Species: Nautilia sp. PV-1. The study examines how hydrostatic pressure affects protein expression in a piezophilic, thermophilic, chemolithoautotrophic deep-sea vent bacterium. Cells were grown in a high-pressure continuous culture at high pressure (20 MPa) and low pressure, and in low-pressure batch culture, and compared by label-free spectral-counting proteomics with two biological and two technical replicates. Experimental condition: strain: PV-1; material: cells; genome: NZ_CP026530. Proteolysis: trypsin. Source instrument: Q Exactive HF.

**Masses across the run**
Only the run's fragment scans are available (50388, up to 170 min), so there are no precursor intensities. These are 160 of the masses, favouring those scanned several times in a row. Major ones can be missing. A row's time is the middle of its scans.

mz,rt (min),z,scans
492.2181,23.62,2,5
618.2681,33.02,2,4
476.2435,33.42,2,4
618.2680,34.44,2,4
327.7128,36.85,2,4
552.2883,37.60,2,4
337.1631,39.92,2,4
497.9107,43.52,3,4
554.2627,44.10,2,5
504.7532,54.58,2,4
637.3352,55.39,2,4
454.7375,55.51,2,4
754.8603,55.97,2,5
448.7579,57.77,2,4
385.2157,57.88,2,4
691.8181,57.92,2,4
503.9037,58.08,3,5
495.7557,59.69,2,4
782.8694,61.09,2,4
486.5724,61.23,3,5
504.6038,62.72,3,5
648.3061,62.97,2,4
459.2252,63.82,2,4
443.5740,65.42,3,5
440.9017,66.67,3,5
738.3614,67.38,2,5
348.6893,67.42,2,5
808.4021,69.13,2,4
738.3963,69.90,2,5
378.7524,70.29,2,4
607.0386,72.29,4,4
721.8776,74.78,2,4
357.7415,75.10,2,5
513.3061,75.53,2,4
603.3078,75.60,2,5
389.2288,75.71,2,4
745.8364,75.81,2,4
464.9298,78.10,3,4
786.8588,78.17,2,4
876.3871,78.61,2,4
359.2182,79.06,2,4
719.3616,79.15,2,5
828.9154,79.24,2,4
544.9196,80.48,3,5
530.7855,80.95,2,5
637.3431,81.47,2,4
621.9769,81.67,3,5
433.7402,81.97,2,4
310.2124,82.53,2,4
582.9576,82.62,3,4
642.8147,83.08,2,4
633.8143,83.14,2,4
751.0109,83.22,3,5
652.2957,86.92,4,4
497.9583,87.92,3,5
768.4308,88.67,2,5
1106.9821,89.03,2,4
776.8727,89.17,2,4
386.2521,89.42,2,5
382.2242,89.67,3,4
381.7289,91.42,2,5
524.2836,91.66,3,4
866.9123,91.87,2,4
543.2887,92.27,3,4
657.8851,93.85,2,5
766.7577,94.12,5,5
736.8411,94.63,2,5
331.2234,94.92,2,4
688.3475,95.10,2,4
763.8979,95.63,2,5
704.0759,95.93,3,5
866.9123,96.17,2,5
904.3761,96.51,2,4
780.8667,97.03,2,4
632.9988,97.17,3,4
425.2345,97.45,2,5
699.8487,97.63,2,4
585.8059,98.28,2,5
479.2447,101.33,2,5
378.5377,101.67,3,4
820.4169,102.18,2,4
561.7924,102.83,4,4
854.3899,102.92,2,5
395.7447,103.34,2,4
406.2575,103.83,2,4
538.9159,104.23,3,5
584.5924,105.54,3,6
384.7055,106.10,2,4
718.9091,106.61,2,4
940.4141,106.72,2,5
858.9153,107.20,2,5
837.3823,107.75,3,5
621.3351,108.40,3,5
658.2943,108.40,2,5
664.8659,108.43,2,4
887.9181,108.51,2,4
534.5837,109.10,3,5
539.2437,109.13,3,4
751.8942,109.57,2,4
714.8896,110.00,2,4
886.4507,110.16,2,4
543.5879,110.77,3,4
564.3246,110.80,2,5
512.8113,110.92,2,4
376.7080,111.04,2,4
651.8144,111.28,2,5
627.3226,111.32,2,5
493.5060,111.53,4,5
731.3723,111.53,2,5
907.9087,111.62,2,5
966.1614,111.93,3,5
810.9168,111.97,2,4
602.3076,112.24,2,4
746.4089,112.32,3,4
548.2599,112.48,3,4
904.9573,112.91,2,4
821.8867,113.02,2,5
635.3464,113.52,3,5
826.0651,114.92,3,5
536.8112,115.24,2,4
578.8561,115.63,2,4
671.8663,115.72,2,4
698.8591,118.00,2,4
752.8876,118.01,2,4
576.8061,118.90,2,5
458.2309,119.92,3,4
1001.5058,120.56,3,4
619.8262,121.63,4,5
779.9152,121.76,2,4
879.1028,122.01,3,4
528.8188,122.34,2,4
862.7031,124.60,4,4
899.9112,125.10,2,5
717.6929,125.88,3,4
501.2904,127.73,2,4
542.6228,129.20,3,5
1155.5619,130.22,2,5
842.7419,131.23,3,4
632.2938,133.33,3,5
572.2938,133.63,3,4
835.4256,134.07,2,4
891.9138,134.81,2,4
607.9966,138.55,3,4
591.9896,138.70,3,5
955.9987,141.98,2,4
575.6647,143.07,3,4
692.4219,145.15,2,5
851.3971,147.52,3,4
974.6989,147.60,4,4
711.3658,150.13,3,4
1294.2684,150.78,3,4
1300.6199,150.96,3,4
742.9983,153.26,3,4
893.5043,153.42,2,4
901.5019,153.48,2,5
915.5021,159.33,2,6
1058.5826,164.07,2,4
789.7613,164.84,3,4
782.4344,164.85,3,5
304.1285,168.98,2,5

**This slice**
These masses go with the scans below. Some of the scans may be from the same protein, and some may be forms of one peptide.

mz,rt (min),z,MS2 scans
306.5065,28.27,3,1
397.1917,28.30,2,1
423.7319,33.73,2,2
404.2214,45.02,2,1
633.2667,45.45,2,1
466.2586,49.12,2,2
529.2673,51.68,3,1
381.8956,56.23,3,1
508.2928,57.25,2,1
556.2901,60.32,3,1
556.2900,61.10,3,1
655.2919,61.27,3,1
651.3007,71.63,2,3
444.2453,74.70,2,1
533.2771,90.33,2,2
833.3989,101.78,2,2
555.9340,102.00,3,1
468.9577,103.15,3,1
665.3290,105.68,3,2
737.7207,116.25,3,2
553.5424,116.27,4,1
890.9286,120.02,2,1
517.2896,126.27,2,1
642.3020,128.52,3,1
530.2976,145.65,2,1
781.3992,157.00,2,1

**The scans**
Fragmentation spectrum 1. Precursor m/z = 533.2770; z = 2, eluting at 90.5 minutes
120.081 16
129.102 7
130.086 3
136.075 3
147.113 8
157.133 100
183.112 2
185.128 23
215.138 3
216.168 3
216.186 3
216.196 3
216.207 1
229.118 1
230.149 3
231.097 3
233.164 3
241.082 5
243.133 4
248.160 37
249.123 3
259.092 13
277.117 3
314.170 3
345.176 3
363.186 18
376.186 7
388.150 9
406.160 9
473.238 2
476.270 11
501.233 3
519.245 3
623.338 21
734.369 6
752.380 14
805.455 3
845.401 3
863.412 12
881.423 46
Peak assignments: [(147.11, "y(1) +K"), (248.16, "y(2) +T"), (363.19, "y(3) +D"), (476.27, "y(4) +L"), (623.34, "y(5) +F"), (752.38, "y(6) +E"), (881.42, "y(7) +E"), (185.13, "b(2) +AI"), (314.17, "b(3) +E"), (129.10, "y(1)-H2O"), (130.09, "y(1)-NH3"), (230.15, "y(2)-H2O"), (345.18, "y(3)-H2O"), (734.37, "y(6)-H2O"), (863.41, "y(7)-H2O"), (157.13, "a(2)"), (215.14, "internal IE-CO"), (229.12, "internal LD"), (231.10, "internal EE-CO"), (241.08, "internal EE-H2O"), (243.13, "internal IE"), (249.12, "internal EF-CO"), (259.09, "internal EE"), (277.12, "internal EF"), (376.19, "internal FLD"), (388.15, "internal EEF-H2O"), (406.16, "internal EEF"), (519.25, "internal IEEF"), (120.08, "F immonium")]
Best hit: AIEEFLDTK (confident)
From: Nitrogen fixation protein NifU (NAMH_0813, B9L9A8, Nautilia profundicola)

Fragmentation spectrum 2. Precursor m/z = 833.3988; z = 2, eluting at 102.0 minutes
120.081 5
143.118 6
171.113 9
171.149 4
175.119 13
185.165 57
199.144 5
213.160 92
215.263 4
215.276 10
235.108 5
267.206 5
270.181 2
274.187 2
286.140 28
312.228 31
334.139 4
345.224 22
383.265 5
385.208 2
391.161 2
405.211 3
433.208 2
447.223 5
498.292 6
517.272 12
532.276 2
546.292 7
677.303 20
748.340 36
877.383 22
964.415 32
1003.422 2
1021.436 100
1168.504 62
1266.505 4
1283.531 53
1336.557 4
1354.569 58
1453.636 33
Peak assignments: [(175.12, "y(1) +R"), (274.19, "y(2) +V"), (345.22, "y(3) +A"), (517.27, "y(5) +GD"), (677.30, "y(6) +C(+57.02)"), (748.34, "y(7) +A"), (877.38, "y(8) +E"), (964.42, "y(9) +S"), (1021.44, "y(10) +G"), (1168.50, "y(11) +F"), (1283.53, "y(12) +D"), (1354.57, "y(13) +A"), (1453.64, "y(14) +V"), (213.16, "b(2) +LV"), (312.23, "b(3) +V"), (383.27, "b(4) +A"), (498.29, "b(5) +D"), (1003.42, "y(10)-H2O"), (1266.51, "y(12)-NH3"), (1336.56, "y(13)-H2O"), (185.17, "a(2)"), (143.12, "internal VA-CO"), (171.11, "internal VA"), (171.15, "internal VV-CO"), (199.14, "internal VV"), (270.18, "internal VVA"), (286.14, "internal VAD"), (334.14, "internal ADF"), (385.21, "internal VVAD"), (391.16, "internal ADFG"), (433.21, "internal VADF"), (120.08, "F immonium")]
Best hit: LVVADFGSEAC(+57.02)GDAVR (confident)
From: Nitrogen fixation protein NifU (NAMH_0813, B9L9A8, Nautilia profundicola)

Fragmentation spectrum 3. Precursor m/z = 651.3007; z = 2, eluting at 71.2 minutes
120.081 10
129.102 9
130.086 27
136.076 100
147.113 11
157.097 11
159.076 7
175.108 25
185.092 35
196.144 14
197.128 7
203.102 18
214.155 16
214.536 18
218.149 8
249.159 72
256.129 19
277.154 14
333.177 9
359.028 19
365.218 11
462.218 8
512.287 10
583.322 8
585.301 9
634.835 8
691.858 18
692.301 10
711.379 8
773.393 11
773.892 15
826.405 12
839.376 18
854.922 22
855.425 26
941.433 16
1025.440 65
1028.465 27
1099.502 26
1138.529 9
Peak assignments: [(147.11, "y(1) +K"), (218.15, "y(2) +A"), (333.18, "y(3) +D"), (462.22, "y(4) +E"), (839.38, "y(7) +FTE"), (1025.44, "y(9) +GE"), (1138.53, "y(10) +L"), (277.15, "b(2) +YL"), (129.10, "y(1)-H2O"), (130.09, "y(1)-NH3"), (249.16, "a(2)"), (120.08, "F immonium"), (136.08, "Y immonium")]
Best hit: YLGEFTEEDAK (confident)
From: Nitrogen fixation protein NifU (NAMH_0813, B9L9A8, Nautilia profundicola)

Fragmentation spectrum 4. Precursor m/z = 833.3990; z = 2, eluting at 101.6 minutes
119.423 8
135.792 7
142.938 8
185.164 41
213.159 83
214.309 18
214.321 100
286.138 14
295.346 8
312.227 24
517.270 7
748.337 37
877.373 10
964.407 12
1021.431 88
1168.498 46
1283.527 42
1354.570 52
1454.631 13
The same precursor as scan 2 and at about the same time. Recurring here: that scan's y(5), y(7), y(8), y(9), y(10), y(11), y(12) and y(13).
Peak assignments: [(517.27, "y(5)"), (748.34, "y(7) +AC(+57.02)"), (877.37, "y(8) +E"), (964.41, "y(9) +S"), (1021.43, "y(10) +G"), (1168.50, "y(11) +F"), (1283.53, "y(12) +D"), (1354.57, "y(13) +A"), (213.16, "b(2) +LV"), (312.23, "b(3) +V"), (185.16, "a(2)"), (286.14, "internal VAD")]
Best hit: LVVADFGSEAC(+57.02)GDAVR (confident)
From: Nitrogen fixation protein NifU (NAMH_0813, B9L9A8, Nautilia profundicola)

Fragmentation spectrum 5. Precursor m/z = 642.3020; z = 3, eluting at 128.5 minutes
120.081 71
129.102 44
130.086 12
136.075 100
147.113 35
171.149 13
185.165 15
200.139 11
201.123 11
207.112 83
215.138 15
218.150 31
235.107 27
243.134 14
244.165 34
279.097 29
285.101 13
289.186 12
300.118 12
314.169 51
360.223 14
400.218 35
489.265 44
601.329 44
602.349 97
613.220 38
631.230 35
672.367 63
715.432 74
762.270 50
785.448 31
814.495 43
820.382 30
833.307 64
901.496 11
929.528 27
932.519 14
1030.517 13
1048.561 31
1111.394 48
Peak assignments: [(147.11, "y(1) +K"), (218.15, "y(2) +A"), (289.19, "y(3) +A"), (360.22, "y(4) +A"), (489.27, "y(5) +E"), (602.35, "y(6) +I"), (715.43, "y(7) +I"), (814.50, "y(8) +V"), (929.53, "y(9) +D"), (285.10, "b(2) +M(+15.99)H"), (631.23, "b(5) +C(+57.02)SV"), (762.27, "b(6) +M"), (833.31, "b(7) +A"), (1111.39, "b(9) +YD"), (129.10, "y(1)-H2O"), (130.09, "y(1)-NH3"), (200.14, "y(2)-H2O"), (201.12, "y(2)-NH3"), (613.22, "b(5)-H2O"), (207.11, "internal AY-CO"), (215.14, "internal IE-CO"), (235.11, "internal AY"), (243.13, "internal IE"), (279.10, "internal YD"), (314.17, "internal IEA"), (136.08, "Y immonium")]
Best hit: M(+15.99)HC(+57.02)SVMAYDVIIEAAAK (confident)
From: Nitrogen fixation protein NifU (NAMH_0813, B9L9A8, Nautilia profundicola)

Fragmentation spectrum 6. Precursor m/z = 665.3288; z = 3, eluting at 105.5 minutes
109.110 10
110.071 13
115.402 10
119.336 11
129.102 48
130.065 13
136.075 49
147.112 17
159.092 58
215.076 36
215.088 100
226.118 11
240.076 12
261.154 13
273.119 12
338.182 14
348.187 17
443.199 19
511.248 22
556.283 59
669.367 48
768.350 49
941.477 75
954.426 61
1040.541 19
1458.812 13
Peak assignments: [(147.11, "y(1) +K"), (261.15, "y(2) +N"), (348.19, "y(3) +S"), (511.25, "y(4) +Y"), (768.35, "y(6) +EQ"), (954.43, "y(7) +W"), (443.20, "b(4)"), (556.28, "b(5) +L"), (669.37, "b(6) +I"), (941.48, "b(9) +TGN"), (1040.54, "b(10) +V"), (129.10, "y(1)-H2O"), (273.12, "internal TGN"), (136.08, "Y immonium"), (159.09, "W immonium")]
Best hit: GRNDLITGNVWEQYSNK (confident)
From: Nitrogen fixation protein NifU (NAMH_0813, B9L9A8, Nautilia profundicola)

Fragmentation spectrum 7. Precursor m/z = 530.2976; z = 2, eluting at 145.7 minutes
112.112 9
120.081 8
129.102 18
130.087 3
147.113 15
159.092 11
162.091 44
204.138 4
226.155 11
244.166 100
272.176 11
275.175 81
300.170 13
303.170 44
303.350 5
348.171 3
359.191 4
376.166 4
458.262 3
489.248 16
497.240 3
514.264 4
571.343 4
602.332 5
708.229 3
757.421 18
Peak assignments: [(147.11, "y(1) +K"), (244.17, "y(2) +P"), (359.19, "y(3) +D"), (458.26, "y(4) +V"), (571.34, "y(5) +L"), (757.42, "y(6) +W"), (303.17, "b(2) +(+26.02)-LY"), (489.25, "b(3) +W"), (602.33, "b(4) +L"), (129.10, "y(1)-H2O"), (130.09, "y(1)-NH3"), (226.16, "y(2)-H2O"), (112.11, "a(1)"), (275.18, "a(2)"), (272.18, "internal WL-CO"), (300.17, "internal WL"), (514.26, "internal WLVD"), (159.09, "W immonium")]
Best hit: (+26.02)-LYWLVDPK (probable)
From: Nitrogen fixation protein NifU (NAMH_0813, B9L9A8, Nautilia profundicola)

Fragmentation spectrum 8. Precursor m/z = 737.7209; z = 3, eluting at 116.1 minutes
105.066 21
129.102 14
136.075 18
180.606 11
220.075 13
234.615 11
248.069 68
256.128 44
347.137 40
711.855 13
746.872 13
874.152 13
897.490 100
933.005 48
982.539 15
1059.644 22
Peak assignments: [(1059.64, "y(9)"), (897.49, "y(16)²⁺"), (933.01, "y(17)²⁺ +A"), (982.54, "y(18)²⁺ +V"), (248.07, "b(2) +SC(+57.02)"), (347.14, "b(3) +V"), (129.10, "y(1)-H2O"), (220.08, "a(2)"), (136.08, "Y immonium")]
Best hit: SC(+57.02)VAPGGHEEKPVYLVDIIK (possible)
From: Nitrogen fixation protein NifU (NAMH_0813, B9L9A8, Nautilia profundicola), if the peptide is right

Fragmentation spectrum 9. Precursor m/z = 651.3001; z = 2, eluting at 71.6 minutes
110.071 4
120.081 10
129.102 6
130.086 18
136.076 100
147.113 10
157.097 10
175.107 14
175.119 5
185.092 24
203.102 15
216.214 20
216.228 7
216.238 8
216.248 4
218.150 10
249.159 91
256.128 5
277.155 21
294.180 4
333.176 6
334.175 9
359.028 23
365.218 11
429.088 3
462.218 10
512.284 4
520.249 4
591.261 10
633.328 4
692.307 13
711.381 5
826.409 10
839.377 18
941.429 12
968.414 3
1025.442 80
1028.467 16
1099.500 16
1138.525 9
Same precursor as scan 3 and at about the same time. The peaks in common include that scan's b(2), y(1), y(2), y(3), y(4), y(7), y(9) and y(10).
Peak assignments: [(147.11, "y(1) +K"), (218.15, "y(2) +A"), (333.18, "y(3) +D"), (462.22, "y(4) +E"), (591.26, "y(5) +E"), (692.31, "y(6) +T"), (839.38, "y(7) +F"), (968.41, "y(8) +E"), (1025.44, "y(9) +G"), (1138.53, "y(10) +L"), (277.16, "b(2) +YL"), (334.18, "b(3) +G"), (129.10, "y(1)-H2O"), (130.09, "y(1)-NH3"), (249.16, "a(2)"), (120.08, "F immonium"), (136.08, "Y immonium")]
Best hit: YLGEFTEEDAK (confident)
From: Nitrogen fixation protein NifU (NAMH_0813, B9L9A8, Nautilia profundicola)

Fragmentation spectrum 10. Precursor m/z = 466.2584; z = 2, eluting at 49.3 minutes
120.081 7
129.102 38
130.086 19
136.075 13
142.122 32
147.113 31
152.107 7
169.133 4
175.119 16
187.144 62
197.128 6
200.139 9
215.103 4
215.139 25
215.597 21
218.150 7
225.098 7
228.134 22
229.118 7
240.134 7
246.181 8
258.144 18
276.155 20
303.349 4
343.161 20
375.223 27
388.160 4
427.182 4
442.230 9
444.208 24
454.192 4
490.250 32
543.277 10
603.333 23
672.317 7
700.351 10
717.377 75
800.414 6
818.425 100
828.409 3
Peak assignments: [(147.11, "y(1) +K"), (276.16, "y(2) +E"), (375.22, "y(3) +V"), (490.25, "y(4) +D"), (603.33, "y(5) +L"), (717.38, "y(6) +N"), (818.43, "y(7) +T"), (215.14, "b(2) +IT"), (129.10, "y(1)-H2O"), (130.09, "y(1)-NH3"), (258.14, "y(2)-H2O"), (700.35, "y(6)-NH3"), (800.41, "y(7)-H2O"), (197.13, "b(2)-H2O"), (187.14, "a(2)"), (200.14, "internal NL-CO"), (215.10, "internal DV"), (228.13, "internal NL"), (229.12, "internal LD"), (343.16, "internal NLD"), (442.23, "internal NLDV"), (444.21, "internal TNLD")]
Best hit: ITNLDVEK (confident)
From: Nitrogen fixation protein NifU (NAMH_0813, B9L9A8, Nautilia profundicola)

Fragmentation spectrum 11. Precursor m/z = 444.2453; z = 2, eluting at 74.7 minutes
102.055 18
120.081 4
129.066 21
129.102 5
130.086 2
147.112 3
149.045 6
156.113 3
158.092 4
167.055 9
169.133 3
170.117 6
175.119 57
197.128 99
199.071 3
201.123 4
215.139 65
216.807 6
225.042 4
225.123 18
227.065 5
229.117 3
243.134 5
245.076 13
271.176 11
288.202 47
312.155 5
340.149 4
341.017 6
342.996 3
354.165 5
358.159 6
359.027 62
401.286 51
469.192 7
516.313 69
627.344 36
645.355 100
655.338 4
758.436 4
Peak assignments: [(175.12, "y(1) +R"), (288.20, "y(2) +I"), (401.29, "y(3) +I"), (516.31, "y(4) +D"), (645.36, "y(5) +E"), (758.44, "y(6) +I"), (243.13, "b(2) +EI"), (158.09, "y(1)-NH3"), (271.18, "y(2)-NH3"), (627.34, "y(5)-H2O"), (225.12, "b(2)-H2O"), (354.17, "b(3)-H2O"), (469.19, "b(4)-H2O"), (102.06, "a(1)"), (215.14, "a(2)"), (201.12, "internal DI-CO"), (227.07, "internal ED-H2O"), (229.12, "internal DI"), (245.08, "internal ED"), (340.15, "internal IED-H2O"), (358.16, "internal IED")]
Best hit: EIEDIIR (confident)
From: Nitrogen fixation protein NifU (NAMH_0813, B9L9A8, Nautilia profundicola)

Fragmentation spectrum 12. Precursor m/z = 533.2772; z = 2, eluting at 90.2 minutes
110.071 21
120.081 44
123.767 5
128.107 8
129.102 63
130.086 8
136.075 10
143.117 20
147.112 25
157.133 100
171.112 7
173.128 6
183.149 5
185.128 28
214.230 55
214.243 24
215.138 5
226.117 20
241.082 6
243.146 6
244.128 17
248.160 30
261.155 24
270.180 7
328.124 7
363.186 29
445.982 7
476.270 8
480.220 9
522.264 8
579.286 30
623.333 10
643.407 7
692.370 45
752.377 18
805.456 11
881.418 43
The same precursor as scan 1 and at about the same time. The peaks in common include that scan's b(2), y(1), y(2), y(3), y(4), y(5), y(6) and y(7).
Peak assignments: [(147.11, "y(1) +K"), (248.16, "y(2) +T"), (363.19, "y(3) +D"), (476.27, "y(4) +L"), (623.33, "y(5) +F"), (752.38, "y(6) +E"), (881.42, "y(7) +E"), (185.13, "b(2) +AI"), (129.10, "y(1)-H2O"), (130.09, "y(1)-NH3"), (157.13, "a(2)"), (120.08, "F immonium")]
Best hit: AIEEFLDTK (confident)
From: Nitrogen fixation protein NifU (NAMH_0813, B9L9A8, Nautilia profundicola)

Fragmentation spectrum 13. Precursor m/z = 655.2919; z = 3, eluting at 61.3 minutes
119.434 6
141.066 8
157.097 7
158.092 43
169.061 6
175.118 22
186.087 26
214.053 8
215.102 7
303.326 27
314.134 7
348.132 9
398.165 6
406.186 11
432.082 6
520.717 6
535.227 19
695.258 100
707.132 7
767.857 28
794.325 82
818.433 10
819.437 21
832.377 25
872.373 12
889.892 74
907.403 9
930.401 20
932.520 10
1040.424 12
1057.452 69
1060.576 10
Peak assignments: [(175.12, "y(1) +R"), (406.19, "y(3) +C(+57.02)A"), (535.23, "y(4) +E"), (695.26, "y(5) +C(+57.02)"), (348.13, "y(5)²⁺"), (794.33, "y(6) +V"), (907.40, "y(7) +I"), (767.86, "y(12)²⁺"), (832.38, "y(13)²⁺ +E"), (889.89, "y(14)²⁺ +D"), (186.09, "b(2) +NA"), (1057.45, "b(9)"), (169.06, "b(2)-NH3"), (1040.42, "b(9)-NH3"), (520.72, "b(9)-NH3²⁺"), (158.09, "a(2)")]
Best hit: NADELRDNEIVC(+57.02)EC(+57.02)AR (confident)
From: Nitrogen fixation protein NifU (NAMH_0813, B9L9A8, Nautilia profundicola)

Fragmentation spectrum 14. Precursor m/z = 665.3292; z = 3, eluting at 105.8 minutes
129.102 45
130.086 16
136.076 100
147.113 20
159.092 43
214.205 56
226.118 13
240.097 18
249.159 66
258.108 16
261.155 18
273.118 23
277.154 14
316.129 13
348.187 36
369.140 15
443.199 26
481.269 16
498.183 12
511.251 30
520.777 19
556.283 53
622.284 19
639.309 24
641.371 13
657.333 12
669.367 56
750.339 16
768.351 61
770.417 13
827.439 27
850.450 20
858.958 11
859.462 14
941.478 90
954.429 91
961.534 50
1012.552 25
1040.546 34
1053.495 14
The same precursor as scan 6 and at about the same time. Shared peaks include that scan's b(9), b(10), y(1), y(2), y(3), y(4), y(6) and y(7).
Peak assignments: [(147.11, "y(1) +K"), (261.16, "y(2) +N"), (348.19, "y(3) +S"), (511.25, "y(4) +Y"), (639.31, "y(5) +Q"), (768.35, "y(6) +E"), (954.43, "y(7) +W"), (1053.50, "y(8) +V"), (443.20, "b(4)"), (556.28, "b(5) +L"), (669.37, "b(6) +I"), (770.42, "b(7) +T"), (827.44, "b(8) +G"), (941.48, "b(9) +N"), (1040.55, "b(10) +V"), (520.78, "b(10)²⁺"), (129.10, "y(1)-H2O"), (130.09, "y(1)-NH3"), (622.28, "y(5)-NH3"), (750.34, "y(6)-H2O"), (641.37, "a(6)"), (1012.55, "a(10)"), (240.10, "internal EQ-H2O"), (258.11, "internal EQ"), (273.12, "internal TGN"), (316.13, "internal WE"), (136.08, "Y immonium"), (159.09, "W immonium")]
Best hit: GRNDLITGNVWEQYSNK (confident)
From: Nitrogen fixation protein NifU (NAMH_0813, B9L9A8, Nautilia profundicola)

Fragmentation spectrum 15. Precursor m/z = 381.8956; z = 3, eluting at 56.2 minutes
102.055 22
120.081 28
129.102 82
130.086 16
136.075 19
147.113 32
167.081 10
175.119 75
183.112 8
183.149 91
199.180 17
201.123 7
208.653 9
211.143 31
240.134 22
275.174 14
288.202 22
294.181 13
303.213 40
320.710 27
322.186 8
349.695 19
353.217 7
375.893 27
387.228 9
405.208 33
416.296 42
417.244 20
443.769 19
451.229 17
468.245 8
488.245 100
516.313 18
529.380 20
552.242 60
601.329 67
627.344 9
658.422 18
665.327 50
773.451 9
Peak assignments: [(147.11, "y(1) +K"), (303.21, "y(2) +R"), (416.30, "y(3) +I"), (208.65, "y(3)²⁺"), (529.38, "y(4) +I"), (773.45, "y(6) +ED"), (387.23, "y(6)²⁺"), (443.77, "y(7)²⁺ +I"), (129.10, "y(1)-H2O"), (130.09, "y(1)-NH3"), (240.13, "b(2)-H2O"), (353.22, "b(3)-H2O"), (375.89, "prec-H2O³⁺"), (102.06, "E immonium")]
Best hit: KEIEDIIRK (probable) or KEIDEIIRK (unlikely)
From: Nitrogen fixation protein NifU (NAMH_0813, B9L9A8, Nautilia profundicola)

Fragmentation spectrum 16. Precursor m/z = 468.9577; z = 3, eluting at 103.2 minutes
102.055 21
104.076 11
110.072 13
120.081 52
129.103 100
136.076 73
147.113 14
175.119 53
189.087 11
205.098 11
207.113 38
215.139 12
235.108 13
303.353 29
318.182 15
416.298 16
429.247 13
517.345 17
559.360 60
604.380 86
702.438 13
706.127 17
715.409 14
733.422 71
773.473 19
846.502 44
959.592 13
Peak assignments: [(175.12, "y(1) +R"), (416.30, "y(3) +LK"), (517.35, "y(4) +T"), (604.38, "y(5) +S"), (733.42, "y(6) +E"), (846.50, "y(7) +L"), (959.59, "y(8) +I"), (559.36, "b(5)"), (715.41, "y(6)-H2O"), (429.25, "b(4)-NH3"), (189.09, "internal ST"), (205.10, "internal GF"), (215.14, "internal TL"), (318.18, "internal GFI"), (102.06, "E immonium"), (120.08, "F immonium")]
Best hit: KGFIILESTLKR (confident)
From: histidine kinase (NAMH_0558, B9L8L6, Nautilia profundicola)

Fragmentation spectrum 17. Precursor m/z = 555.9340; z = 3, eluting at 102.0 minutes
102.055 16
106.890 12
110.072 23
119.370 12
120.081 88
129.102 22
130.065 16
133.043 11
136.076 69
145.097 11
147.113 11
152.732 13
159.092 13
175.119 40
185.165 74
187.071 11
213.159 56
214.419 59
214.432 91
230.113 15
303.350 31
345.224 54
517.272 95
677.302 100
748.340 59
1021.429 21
Same neutral mass as scan 2, at another charge and at about the same time. Shared peaks include that scan's b(2), y(1), y(3), y(5), y(6), y(7) and y(10).
Peak assignments: [(175.12, "y(1) +R"), (345.22, "y(3) +AV"), (517.27, "y(5) +GD"), (677.30, "y(6) +C(+57.02)"), (748.34, "y(7) +A"), (1021.43, "y(10) +GSE"), (213.16, "b(2) +LV"), (185.17, "a(2)"), (187.07, "internal AD"), (102.06, "E immonium"), (120.08, "F immonium"), (133.04, "C(cam) immonium")]
Best hit: LVVADFGSEAC(+57.02)GDAVR (probable)
From: Nitrogen fixation protein NifU (NAMH_0813, B9L9A8, Nautilia profundicola)

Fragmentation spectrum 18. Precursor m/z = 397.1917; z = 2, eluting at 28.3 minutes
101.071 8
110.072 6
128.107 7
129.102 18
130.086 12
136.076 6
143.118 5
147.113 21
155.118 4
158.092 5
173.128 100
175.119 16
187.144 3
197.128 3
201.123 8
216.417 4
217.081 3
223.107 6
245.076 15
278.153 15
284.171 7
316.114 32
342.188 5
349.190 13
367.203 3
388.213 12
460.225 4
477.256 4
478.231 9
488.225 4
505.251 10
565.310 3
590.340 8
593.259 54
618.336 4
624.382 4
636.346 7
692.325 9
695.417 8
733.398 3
Peak assignments: [(147.11, "y(1) +K"), (278.15, "y(2) +M"), (349.19, "y(3) +A"), (478.23, "y(4) +E"), (593.26, "y(5) +D"), (692.33, "y(6) +V"), (201.12, "b(2) +TV"), (129.10, "y(1)-H2O"), (130.09, "y(1)-NH3"), (460.23, "y(4)-H2O"), (173.13, "a(2)"), (217.08, "internal DE-CO"), (245.08, "internal DE"), (316.11, "internal DEA")]
Best hit: TVDEAMK (confident)
From: Nitrogen fixation protein NifU (NAMH_0813, B9L9A8, Nautilia profundicola)

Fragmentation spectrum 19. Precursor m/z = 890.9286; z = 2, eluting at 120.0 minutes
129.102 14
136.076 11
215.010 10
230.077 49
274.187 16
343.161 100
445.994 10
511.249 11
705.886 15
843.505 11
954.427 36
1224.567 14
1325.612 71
Against scan 6, the neutral mass is about 213.12 Da lighter. Recurring here: scan 6's y(4) and y(7). Shifted by that mass: that scan's b(4) to 230.08 (b(2) here), b(5) to 343.16 (b(3) here).
Peak assignments: [(511.25, "y(4)"), (954.43, "y(7) +WEQ"), (1224.57, "y(10) +GNV"), (1325.61, "y(11) +T"), (230.08, "b(2) +ND"), (343.16, "b(3) +L"), (129.10, "y(1)-H2O"), (136.08, "Y immonium")]
Best hit: NDLITGNVWEQYSNK (probable)
From: Nitrogen fixation protein NifU (NAMH_0813, B9L9A8, Nautilia profundicola)

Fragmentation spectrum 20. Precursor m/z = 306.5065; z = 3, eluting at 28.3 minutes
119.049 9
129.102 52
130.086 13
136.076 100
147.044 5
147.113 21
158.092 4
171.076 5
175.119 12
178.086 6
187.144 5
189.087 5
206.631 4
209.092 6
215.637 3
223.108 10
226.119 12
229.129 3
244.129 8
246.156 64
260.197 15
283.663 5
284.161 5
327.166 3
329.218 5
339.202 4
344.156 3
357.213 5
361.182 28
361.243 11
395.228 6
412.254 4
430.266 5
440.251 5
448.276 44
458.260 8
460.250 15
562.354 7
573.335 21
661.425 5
Peak assignments: [(175.12, "y(1) +R"), (246.16, "y(2) +A"), (361.18, "y(3) +D"), (460.25, "y(4) +V"), (573.34, "y(5) +I"), (458.26, "b(4)"), (158.09, "y(1)-NH3"), (229.13, "y(2)-NH3"), (344.16, "y(3)-NH3"), (327.17, "b(3)-H2O"), (440.25, "b(4)-H2O"), (189.09, "a(2)"), (430.27, "a(4)"), (357.21, "internal DKI")]
Best hit: TDKIVDAR (confident)
From: Nitrogen fixation protein NifU (NAMH_0813, B9L9A8, Nautilia profundicola)

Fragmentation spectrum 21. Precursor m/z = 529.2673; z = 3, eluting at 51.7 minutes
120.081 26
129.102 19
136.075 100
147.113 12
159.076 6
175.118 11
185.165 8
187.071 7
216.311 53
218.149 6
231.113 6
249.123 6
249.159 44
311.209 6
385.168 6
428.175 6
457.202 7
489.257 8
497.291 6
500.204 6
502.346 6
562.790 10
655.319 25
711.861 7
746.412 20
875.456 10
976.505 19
Relative to scan 9, this peptide measures about 284.19 Da heavier. Shifted by that mass: that scan's y(2) to 502.35 (y(4) here), y(4) to 746.41 (y(6) here), y(5) to 875.46 (y(7) here), y(6) to 976.51 (y(8) here).
Peak assignments: [(175.12, "y(1) +R"), (502.35, "y(4) +AKK"), (746.41, "y(6) +ED"), (875.46, "y(7) +E"), (976.51, "y(8) +T"), (655.32, "y(11)²⁺ +GEF"), (711.86, "y(12)²⁺ +L"), (249.16, "a(2)"), (159.08, "internal GE-CO"), (187.07, "internal GE"), (231.11, "internal FT-H2O"), (249.12, "internal FT"), (120.08, "F immonium"), (136.08, "Y immonium")]
Best hit: YLGEFTEEDAKKR (confident)
From: Nitrogen fixation protein NifU (NAMH_0813, B9L9A8, Nautilia profundicola)

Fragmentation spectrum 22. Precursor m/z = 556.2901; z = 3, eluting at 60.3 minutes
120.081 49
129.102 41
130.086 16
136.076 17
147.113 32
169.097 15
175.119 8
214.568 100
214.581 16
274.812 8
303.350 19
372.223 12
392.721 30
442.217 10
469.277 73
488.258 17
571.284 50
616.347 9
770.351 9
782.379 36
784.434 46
Peak assignments: [(147.11, "y(1) +K"), (372.22, "y(3) +PQ"), (469.28, "y(4) +P"), (616.35, "y(5) +F"), (784.43, "y(7) +PA"), (392.72, "y(7)²⁺"), (571.28, "b(5)"), (782.38, "b(7) +PN"), (442.22, "b(8)²⁺ +T"), (129.10, "y(1)-H2O"), (130.09, "y(1)-NH3"), (169.10, "internal PA"), (120.08, "F immonium")]
Best hit: ALRDDPNTPAFPPQK (confident)
From: Nitrogen fixation protein NifU (NAMH_0813, B9L9A8, Nautilia profundicola)

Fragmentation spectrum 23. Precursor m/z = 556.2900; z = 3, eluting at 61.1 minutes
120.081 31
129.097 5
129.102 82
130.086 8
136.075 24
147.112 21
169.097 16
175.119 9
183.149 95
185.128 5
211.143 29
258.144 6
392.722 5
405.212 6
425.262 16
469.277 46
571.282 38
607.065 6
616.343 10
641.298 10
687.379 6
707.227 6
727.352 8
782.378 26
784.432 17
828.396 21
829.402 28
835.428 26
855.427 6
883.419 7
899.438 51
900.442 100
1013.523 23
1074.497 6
The same precursor as scan 22. Shared peaks include scan 22's b(5), b(7), y(1), y(4), y(5), y(7) and y(7)²⁺.
Peak assignments: [(147.11, "y(1) +K"), (469.28, "y(4) +PPQ"), (616.34, "y(5) +F"), (687.38, "y(6) +A"), (784.43, "y(7) +P"), (392.72, "y(7)²⁺"), (185.13, "b(2) +AL"), (571.28, "b(5) +RDD"), (782.38, "b(7) +PN"), (883.42, "b(8) +T"), (129.10, "y(1)-H2O"), (130.09, "y(1)-NH3"), (258.14, "y(2)-NH3"), (855.43, "a(8)"), (120.08, "F immonium")]
Best hit: ALRDDPNTPAFPPQK (confident)
From: Nitrogen fixation protein NifU (NAMH_0813, B9L9A8, Nautilia profundicola)

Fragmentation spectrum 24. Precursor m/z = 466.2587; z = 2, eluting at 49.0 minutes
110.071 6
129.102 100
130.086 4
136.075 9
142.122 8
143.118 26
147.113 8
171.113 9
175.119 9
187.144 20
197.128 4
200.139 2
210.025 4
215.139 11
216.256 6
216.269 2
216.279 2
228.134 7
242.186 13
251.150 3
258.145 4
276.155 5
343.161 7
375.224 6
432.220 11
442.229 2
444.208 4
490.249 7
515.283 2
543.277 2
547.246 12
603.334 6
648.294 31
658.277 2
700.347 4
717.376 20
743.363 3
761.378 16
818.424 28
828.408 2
Same precursor as scan 10 and at about the same time. Recurring here: that scan's b(2), y(1), y(2), y(3), y(4), y(5), y(6) and y(7).
Peak assignments: [(147.11, "y(1) +K"), (276.16, "y(2) +E"), (375.22, "y(3) +V"), (490.25, "y(4) +D"), (603.33, "y(5) +L"), (717.38, "y(6) +N"), (818.42, "y(7) +T"), (215.14, "b(2) +IT"), (129.10, "y(1)-H2O"), (130.09, "y(1)-NH3"), (258.15, "y(2)-H2O"), (700.35, "y(6)-NH3"), (197.13, "b(2)-H2O"), (187.14, "a(2)"), (343.16, "internal NLD"), (442.23, "internal NLDV"), (444.21, "internal TNLD")]
Best hit: ITNLDVEK (confident)
From: Nitrogen fixation protein NifU (NAMH_0813, B9L9A8, Nautilia profundicola)
Another precursor seems to contribute: GLLTDQER [z=2] - b(2) 171.11, y(1) 175.12, y(3) 432.22, y(4) 547.25, y(5) 648.29, y(6) 761.38

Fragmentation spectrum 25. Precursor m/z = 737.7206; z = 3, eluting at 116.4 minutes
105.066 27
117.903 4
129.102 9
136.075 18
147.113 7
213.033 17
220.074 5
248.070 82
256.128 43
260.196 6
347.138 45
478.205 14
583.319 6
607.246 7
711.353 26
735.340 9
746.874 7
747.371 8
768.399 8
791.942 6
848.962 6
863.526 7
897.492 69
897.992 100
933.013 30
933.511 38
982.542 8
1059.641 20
Peak assignments: [(147.11, "y(1) +K"), (260.20, "y(2) +I"), (863.53, "y(7)"), (1059.64, "y(9) +PV"), (791.94, "y(13)²⁺"), (848.96, "y(15)²⁺ +GG"), (897.49, "y(16)²⁺ +P"), (933.01, "y(17)²⁺ +A"), (982.54, "y(18)²⁺ +V"), (248.07, "b(2) +SC(+57.02)"), (347.14, "b(3) +V"), (129.10, "y(1)-H2O"), (220.07, "a(2)"), (478.21, "internal PGGHE"), (607.25, "internal PGGHEE"), (136.08, "Y immonium"), (897.99, "y(16)²⁺+i"), (933.51, "y(17)²⁺+i")]
Best hit: SC(+57.02)VAPGGHEEKPVYLVDIIK (probable)
From: Nitrogen fixation protein NifU (NAMH_0813, B9L9A8, Nautilia profundicola)

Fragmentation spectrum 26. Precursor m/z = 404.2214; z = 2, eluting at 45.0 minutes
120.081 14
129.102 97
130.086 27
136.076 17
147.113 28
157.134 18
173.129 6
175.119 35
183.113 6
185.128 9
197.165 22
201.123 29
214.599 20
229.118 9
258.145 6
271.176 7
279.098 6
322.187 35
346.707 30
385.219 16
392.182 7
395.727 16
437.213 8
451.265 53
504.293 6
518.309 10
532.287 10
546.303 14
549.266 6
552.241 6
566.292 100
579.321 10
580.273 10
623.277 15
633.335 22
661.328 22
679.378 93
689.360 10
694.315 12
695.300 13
Peak assignments: none
Best hit: no reliable match

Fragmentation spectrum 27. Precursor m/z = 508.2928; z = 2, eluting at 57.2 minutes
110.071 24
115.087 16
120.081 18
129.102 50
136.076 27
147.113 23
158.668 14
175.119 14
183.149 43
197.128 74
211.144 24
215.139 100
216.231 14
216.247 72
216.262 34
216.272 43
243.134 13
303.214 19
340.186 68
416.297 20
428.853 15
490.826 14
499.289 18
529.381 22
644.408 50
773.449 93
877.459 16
Compared with scan 15, the neutral mass is about 128.09 Da lighter. Recurring here: scan 15's y(1), y(2), y(3), y(4) and y(6).
Peak assignments: [(147.11, "y(1) +K"), (303.21, "y(2) +R"), (416.30, "y(3) +I"), (529.38, "y(4) +I"), (644.41, "y(5) +D"), (773.45, "y(6) +E"), (243.13, "b(2) +EI"), (129.10, "y(1)-H2O"), (215.14, "a(2)"), (499.29, "prec-H2O²⁺")]
Best hit: EIEDIIRK (confident)
From: Nitrogen fixation protein NifU (NAMH_0813, B9L9A8, Nautilia profundicola)

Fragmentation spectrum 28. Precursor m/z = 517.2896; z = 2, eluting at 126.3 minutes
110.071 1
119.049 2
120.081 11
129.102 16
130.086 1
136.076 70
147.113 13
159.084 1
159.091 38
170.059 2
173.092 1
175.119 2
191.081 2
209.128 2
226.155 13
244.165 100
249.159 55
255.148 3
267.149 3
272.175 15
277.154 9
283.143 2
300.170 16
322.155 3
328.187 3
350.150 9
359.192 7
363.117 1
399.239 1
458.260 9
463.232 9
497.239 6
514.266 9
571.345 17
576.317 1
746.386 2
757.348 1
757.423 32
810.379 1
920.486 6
Compared with scan 7, this peptide measures about 26.02 Da lighter. Recurring here: that scan's y(1), y(2), y(3), y(4), y(5) and y(6). Shifted by that mass: scan 7's b(2) to 277.15, b(3) to 463.23, b(4) to 576.32.
Peak assignments: [(147.11, "y(1) +K"), (244.17, "y(2) +P"), (359.19, "y(3) +D"), (458.26, "y(4) +V"), (571.35, "y(5) +L"), (757.42, "y(6) +W"), (920.49, "y(7) +Y"), (277.15, "b(2) +LY"), (463.23, "b(3) +W"), (576.32, "b(4) +L"), (129.10, "y(1)-H2O"), (130.09, "y(1)-NH3"), (226.16, "y(2)-H2O"), (249.16, "a(2)"), (272.18, "internal WL-CO"), (300.17, "internal WL"), (322.16, "internal YW-CO"), (328.19, "internal LVD"), (350.15, "internal YW"), (399.24, "internal WLV"), (514.27, "internal WLVD"), (136.08, "Y immonium"), (159.09, "W immonium")]
Best hit: LYWLVDPK (confident)
From: Nitrogen fixation protein NifU (NAMH_0813, B9L9A8, Nautilia profundicola)

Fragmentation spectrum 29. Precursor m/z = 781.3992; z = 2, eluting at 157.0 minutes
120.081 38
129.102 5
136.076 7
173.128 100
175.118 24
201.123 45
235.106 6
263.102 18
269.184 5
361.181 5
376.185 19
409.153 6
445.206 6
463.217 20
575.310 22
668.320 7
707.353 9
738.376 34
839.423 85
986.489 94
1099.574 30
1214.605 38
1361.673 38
Peak assignments: [(175.12, "y(1) +R"), (361.18, "y(3) +AD"), (575.31, "y(5) +TL"), (738.38, "y(6) +Y"), (839.42, "y(7) +T"), (986.49, "y(8) +F"), (1099.57, "y(9) +L"), (1214.61, "y(10) +D"), (1361.67, "y(11) +F"), (201.12, "b(2) +SI"), (463.22, "b(4) +FD"), (445.21, "b(4)-H2O"), (173.13, "a(2)"), (235.11, "internal FD-CO"), (263.10, "internal FD"), (376.19, "internal IFD"), (120.08, "F immonium"), (136.08, "Y immonium")]
Best hit: SIFDLFTYTLADR (confident)
From: histidine kinase (NAMH_0558, B9L8L6, Nautilia profundicola)

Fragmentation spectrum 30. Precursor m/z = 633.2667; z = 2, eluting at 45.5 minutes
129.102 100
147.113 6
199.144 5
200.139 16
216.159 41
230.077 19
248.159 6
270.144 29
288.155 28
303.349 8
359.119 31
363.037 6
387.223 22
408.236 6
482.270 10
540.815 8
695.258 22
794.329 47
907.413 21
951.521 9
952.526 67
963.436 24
Against scan 13, the neutral mass is about 698.34 Da lighter. The peaks in common include that scan's y(5), y(6) and y(7). Shifted by that mass: scan 13's b(9) to 359.12 (b(3) here).
Peak assignments: [(695.26, "y(5)"), (794.33, "y(6) +V"), (907.41, "y(7) +I"), (230.08, "b(2) +DN"), (359.12, "b(3) +E")]
Best hit: DNEIVC(+57.02)EC(+57.02)AR (probable)
From: Nitrogen fixation protein NifU (NAMH_0813, B9L9A8, Nautilia profundicola)

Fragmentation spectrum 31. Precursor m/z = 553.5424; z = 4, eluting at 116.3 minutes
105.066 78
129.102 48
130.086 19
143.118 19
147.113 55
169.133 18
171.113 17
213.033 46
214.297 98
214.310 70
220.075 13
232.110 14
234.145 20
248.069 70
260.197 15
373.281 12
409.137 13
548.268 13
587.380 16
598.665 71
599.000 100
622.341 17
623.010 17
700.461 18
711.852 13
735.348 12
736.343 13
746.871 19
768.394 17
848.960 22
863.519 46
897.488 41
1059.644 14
Same neutral mass as scan 25, at another charge and at about the same time. The peaks in common include that scan's b(2), y(1), y(2), y(7), y(9), y(15)²⁺ and y(16)²⁺.
Peak assignments: [(147.11, "y(1) +K"), (260.20, "y(2) +I"), (373.28, "y(3) +I"), (587.38, "y(5) +VD"), (700.46, "y(6) +L"), (863.52, "y(7) +Y"), (1059.64, "y(9) +PV"), (848.96, "y(15)²⁺"), (897.49, "y(16)²⁺ +P"), (598.67, "y(16)³⁺"), (622.34, "y(17)³⁺ +A"), (248.07, "b(2) +SC(+57.02)"), (129.10, "y(1)-H2O"), (130.09, "y(1)-NH3"), (220.08, "a(2)"), (143.12, "internal VA-CO"), (171.11, "internal VA"), (599.00, "y(16)³⁺+i")]
Best hit: SC(+57.02)VAPGGHEEKPVYLVDIIK (confident)
From: Nitrogen fixation protein NifU (NAMH_0813, B9L9A8, Nautilia profundicola)

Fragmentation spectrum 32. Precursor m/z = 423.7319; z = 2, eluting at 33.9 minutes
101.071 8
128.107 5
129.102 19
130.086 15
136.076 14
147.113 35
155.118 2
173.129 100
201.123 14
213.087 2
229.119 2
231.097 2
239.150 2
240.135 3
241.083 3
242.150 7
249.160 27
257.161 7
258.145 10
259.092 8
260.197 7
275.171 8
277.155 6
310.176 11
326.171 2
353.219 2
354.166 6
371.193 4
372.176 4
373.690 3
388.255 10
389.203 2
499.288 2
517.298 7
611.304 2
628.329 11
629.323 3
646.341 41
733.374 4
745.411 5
Peak assignments: [(147.11, "y(1) +K"), (275.17, "y(2) +Q"), (388.26, "y(3) +L"), (517.30, "y(4) +E"), (646.34, "y(5) +E"), (745.41, "y(6) +V"), (201.12, "b(2) +TV"), (129.10, "y(1)-H2O"), (130.09, "y(1)-NH3"), (257.16, "y(2)-H2O"), (258.15, "y(2)-NH3"), (499.29, "y(4)-H2O"), (628.33, "y(5)-H2O"), (173.13, "a(2)"), (229.12, "internal VE"), (231.10, "internal EE-CO"), (241.08, "internal EE-H2O"), (242.15, "internal LQ"), (259.09, "internal EE"), (354.17, "internal EEL-H2O"), (371.19, "internal ELQ"), (372.18, "internal EEL"), (101.07, "Q immonium")]
Best hit: TVEELQK (confident)
From: Nitrogen fixation protein NifU (NAMH_0813, B9L9A8, Nautilia profundicola)

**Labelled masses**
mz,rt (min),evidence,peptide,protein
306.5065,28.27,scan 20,TDKIVDAR,Nitrogen fixation protein NifU (B9L9A8)
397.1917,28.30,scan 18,TVDEAMK,Nitrogen fixation protein NifU (B9L9A8)
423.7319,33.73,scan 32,TVEELQK,Nitrogen fixation protein NifU (B9L9A8)
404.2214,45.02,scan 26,not assigned,-
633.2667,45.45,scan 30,DNEIVC(+57.02)EC(+57.02)AR,Nitrogen fixation protein NifU (B9L9A8)
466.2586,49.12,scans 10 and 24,ITNLDVEK,Nitrogen fixation protein NifU (B9L9A8)
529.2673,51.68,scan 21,YLGEFTEEDAKKR,Nitrogen fixation protein NifU (B9L9A8)
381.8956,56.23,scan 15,KEIEDIIRK,Nitrogen fixation protein NifU (B9L9A8)
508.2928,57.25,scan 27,EIEDIIRK,Nitrogen fixation protein NifU (B9L9A8)
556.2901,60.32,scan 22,ALRDDPNTPAFPPQK,Nitrogen fixation protein NifU (B9L9A8)
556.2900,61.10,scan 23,ALRDDPNTPAFPPQK,Nitrogen fixation protein NifU (B9L9A8)
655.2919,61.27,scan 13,NADELRDNEIVC(+57.02)EC(+57.02)AR,Nitrogen fixation protein NifU (B9L9A8)
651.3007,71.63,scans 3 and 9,YLGEFTEEDAK,Nitrogen fixation protein NifU (B9L9A8)
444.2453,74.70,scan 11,EIEDIIR,Nitrogen fixation protein NifU (B9L9A8)
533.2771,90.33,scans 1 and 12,AIEEFLDTK,Nitrogen fixation protein NifU (B9L9A8)
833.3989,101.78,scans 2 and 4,LVVADFGSEAC(+57.02)GDAVR,Nitrogen fixation protein NifU (B9L9A8)
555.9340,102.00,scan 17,LVVADFGSEAC(+57.02)GDAVR,Nitrogen fixation protein NifU (B9L9A8)
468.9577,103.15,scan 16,KGFIILESTLKR,histidine kinase (B9L8L6)
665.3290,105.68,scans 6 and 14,GRNDLITGNVWEQYSNK,Nitrogen fixation protein NifU (B9L9A8)
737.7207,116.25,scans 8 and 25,SC(+57.02)VAPGGHEEKPVYLVDIIK,Nitrogen fixation protein NifU (B9L9A8)
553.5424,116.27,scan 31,SC(+57.02)VAPGGHEEKPVYLVDIIK,Nitrogen fixation protein NifU (B9L9A8)
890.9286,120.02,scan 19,NDLITGNVWEQYSNK,Nitrogen fixation protein NifU (B9L9A8)
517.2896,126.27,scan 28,LYWLVDPK,Nitrogen fixation protein NifU (B9L9A8)
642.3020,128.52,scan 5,M(+15.99)HC(+57.02)SVMAYDVIIEAAAK,Nitrogen fixation protein NifU (B9L9A8)
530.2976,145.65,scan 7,(+26.02)-LYWLVDPK,Nitrogen fixation protein NifU (B9L9A8)
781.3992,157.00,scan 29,SIFDLFTYTLADR,histidine kinase (B9L8L6)

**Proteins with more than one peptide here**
- Scans 1, 2, 3, 4, 5, 6, 7, 9, 10, 11, 12, 13, 14, 15, 17, 18, 19, 20, 21, 22, 23, 24, 25, 27, 28, 30, 31 and 32: 19 peptides of Nitrogen fixation protein NifU (NAMH_0813, B9L9A8, Nautilia profundicola). These scans cover residues 2-18, 28-40, 44-75, 99-145, 150-165, 169-177, 182-188, 198-217 and 248-256 of its 321 residues. Scan 8 may belong here too.
- Scans 16 and 29: 2 peptides of histidine kinase (NAMH_0558, B9L8L6, Nautilia profundicola). These scans cover residues 171-182 and 212-224 of its 541 residues.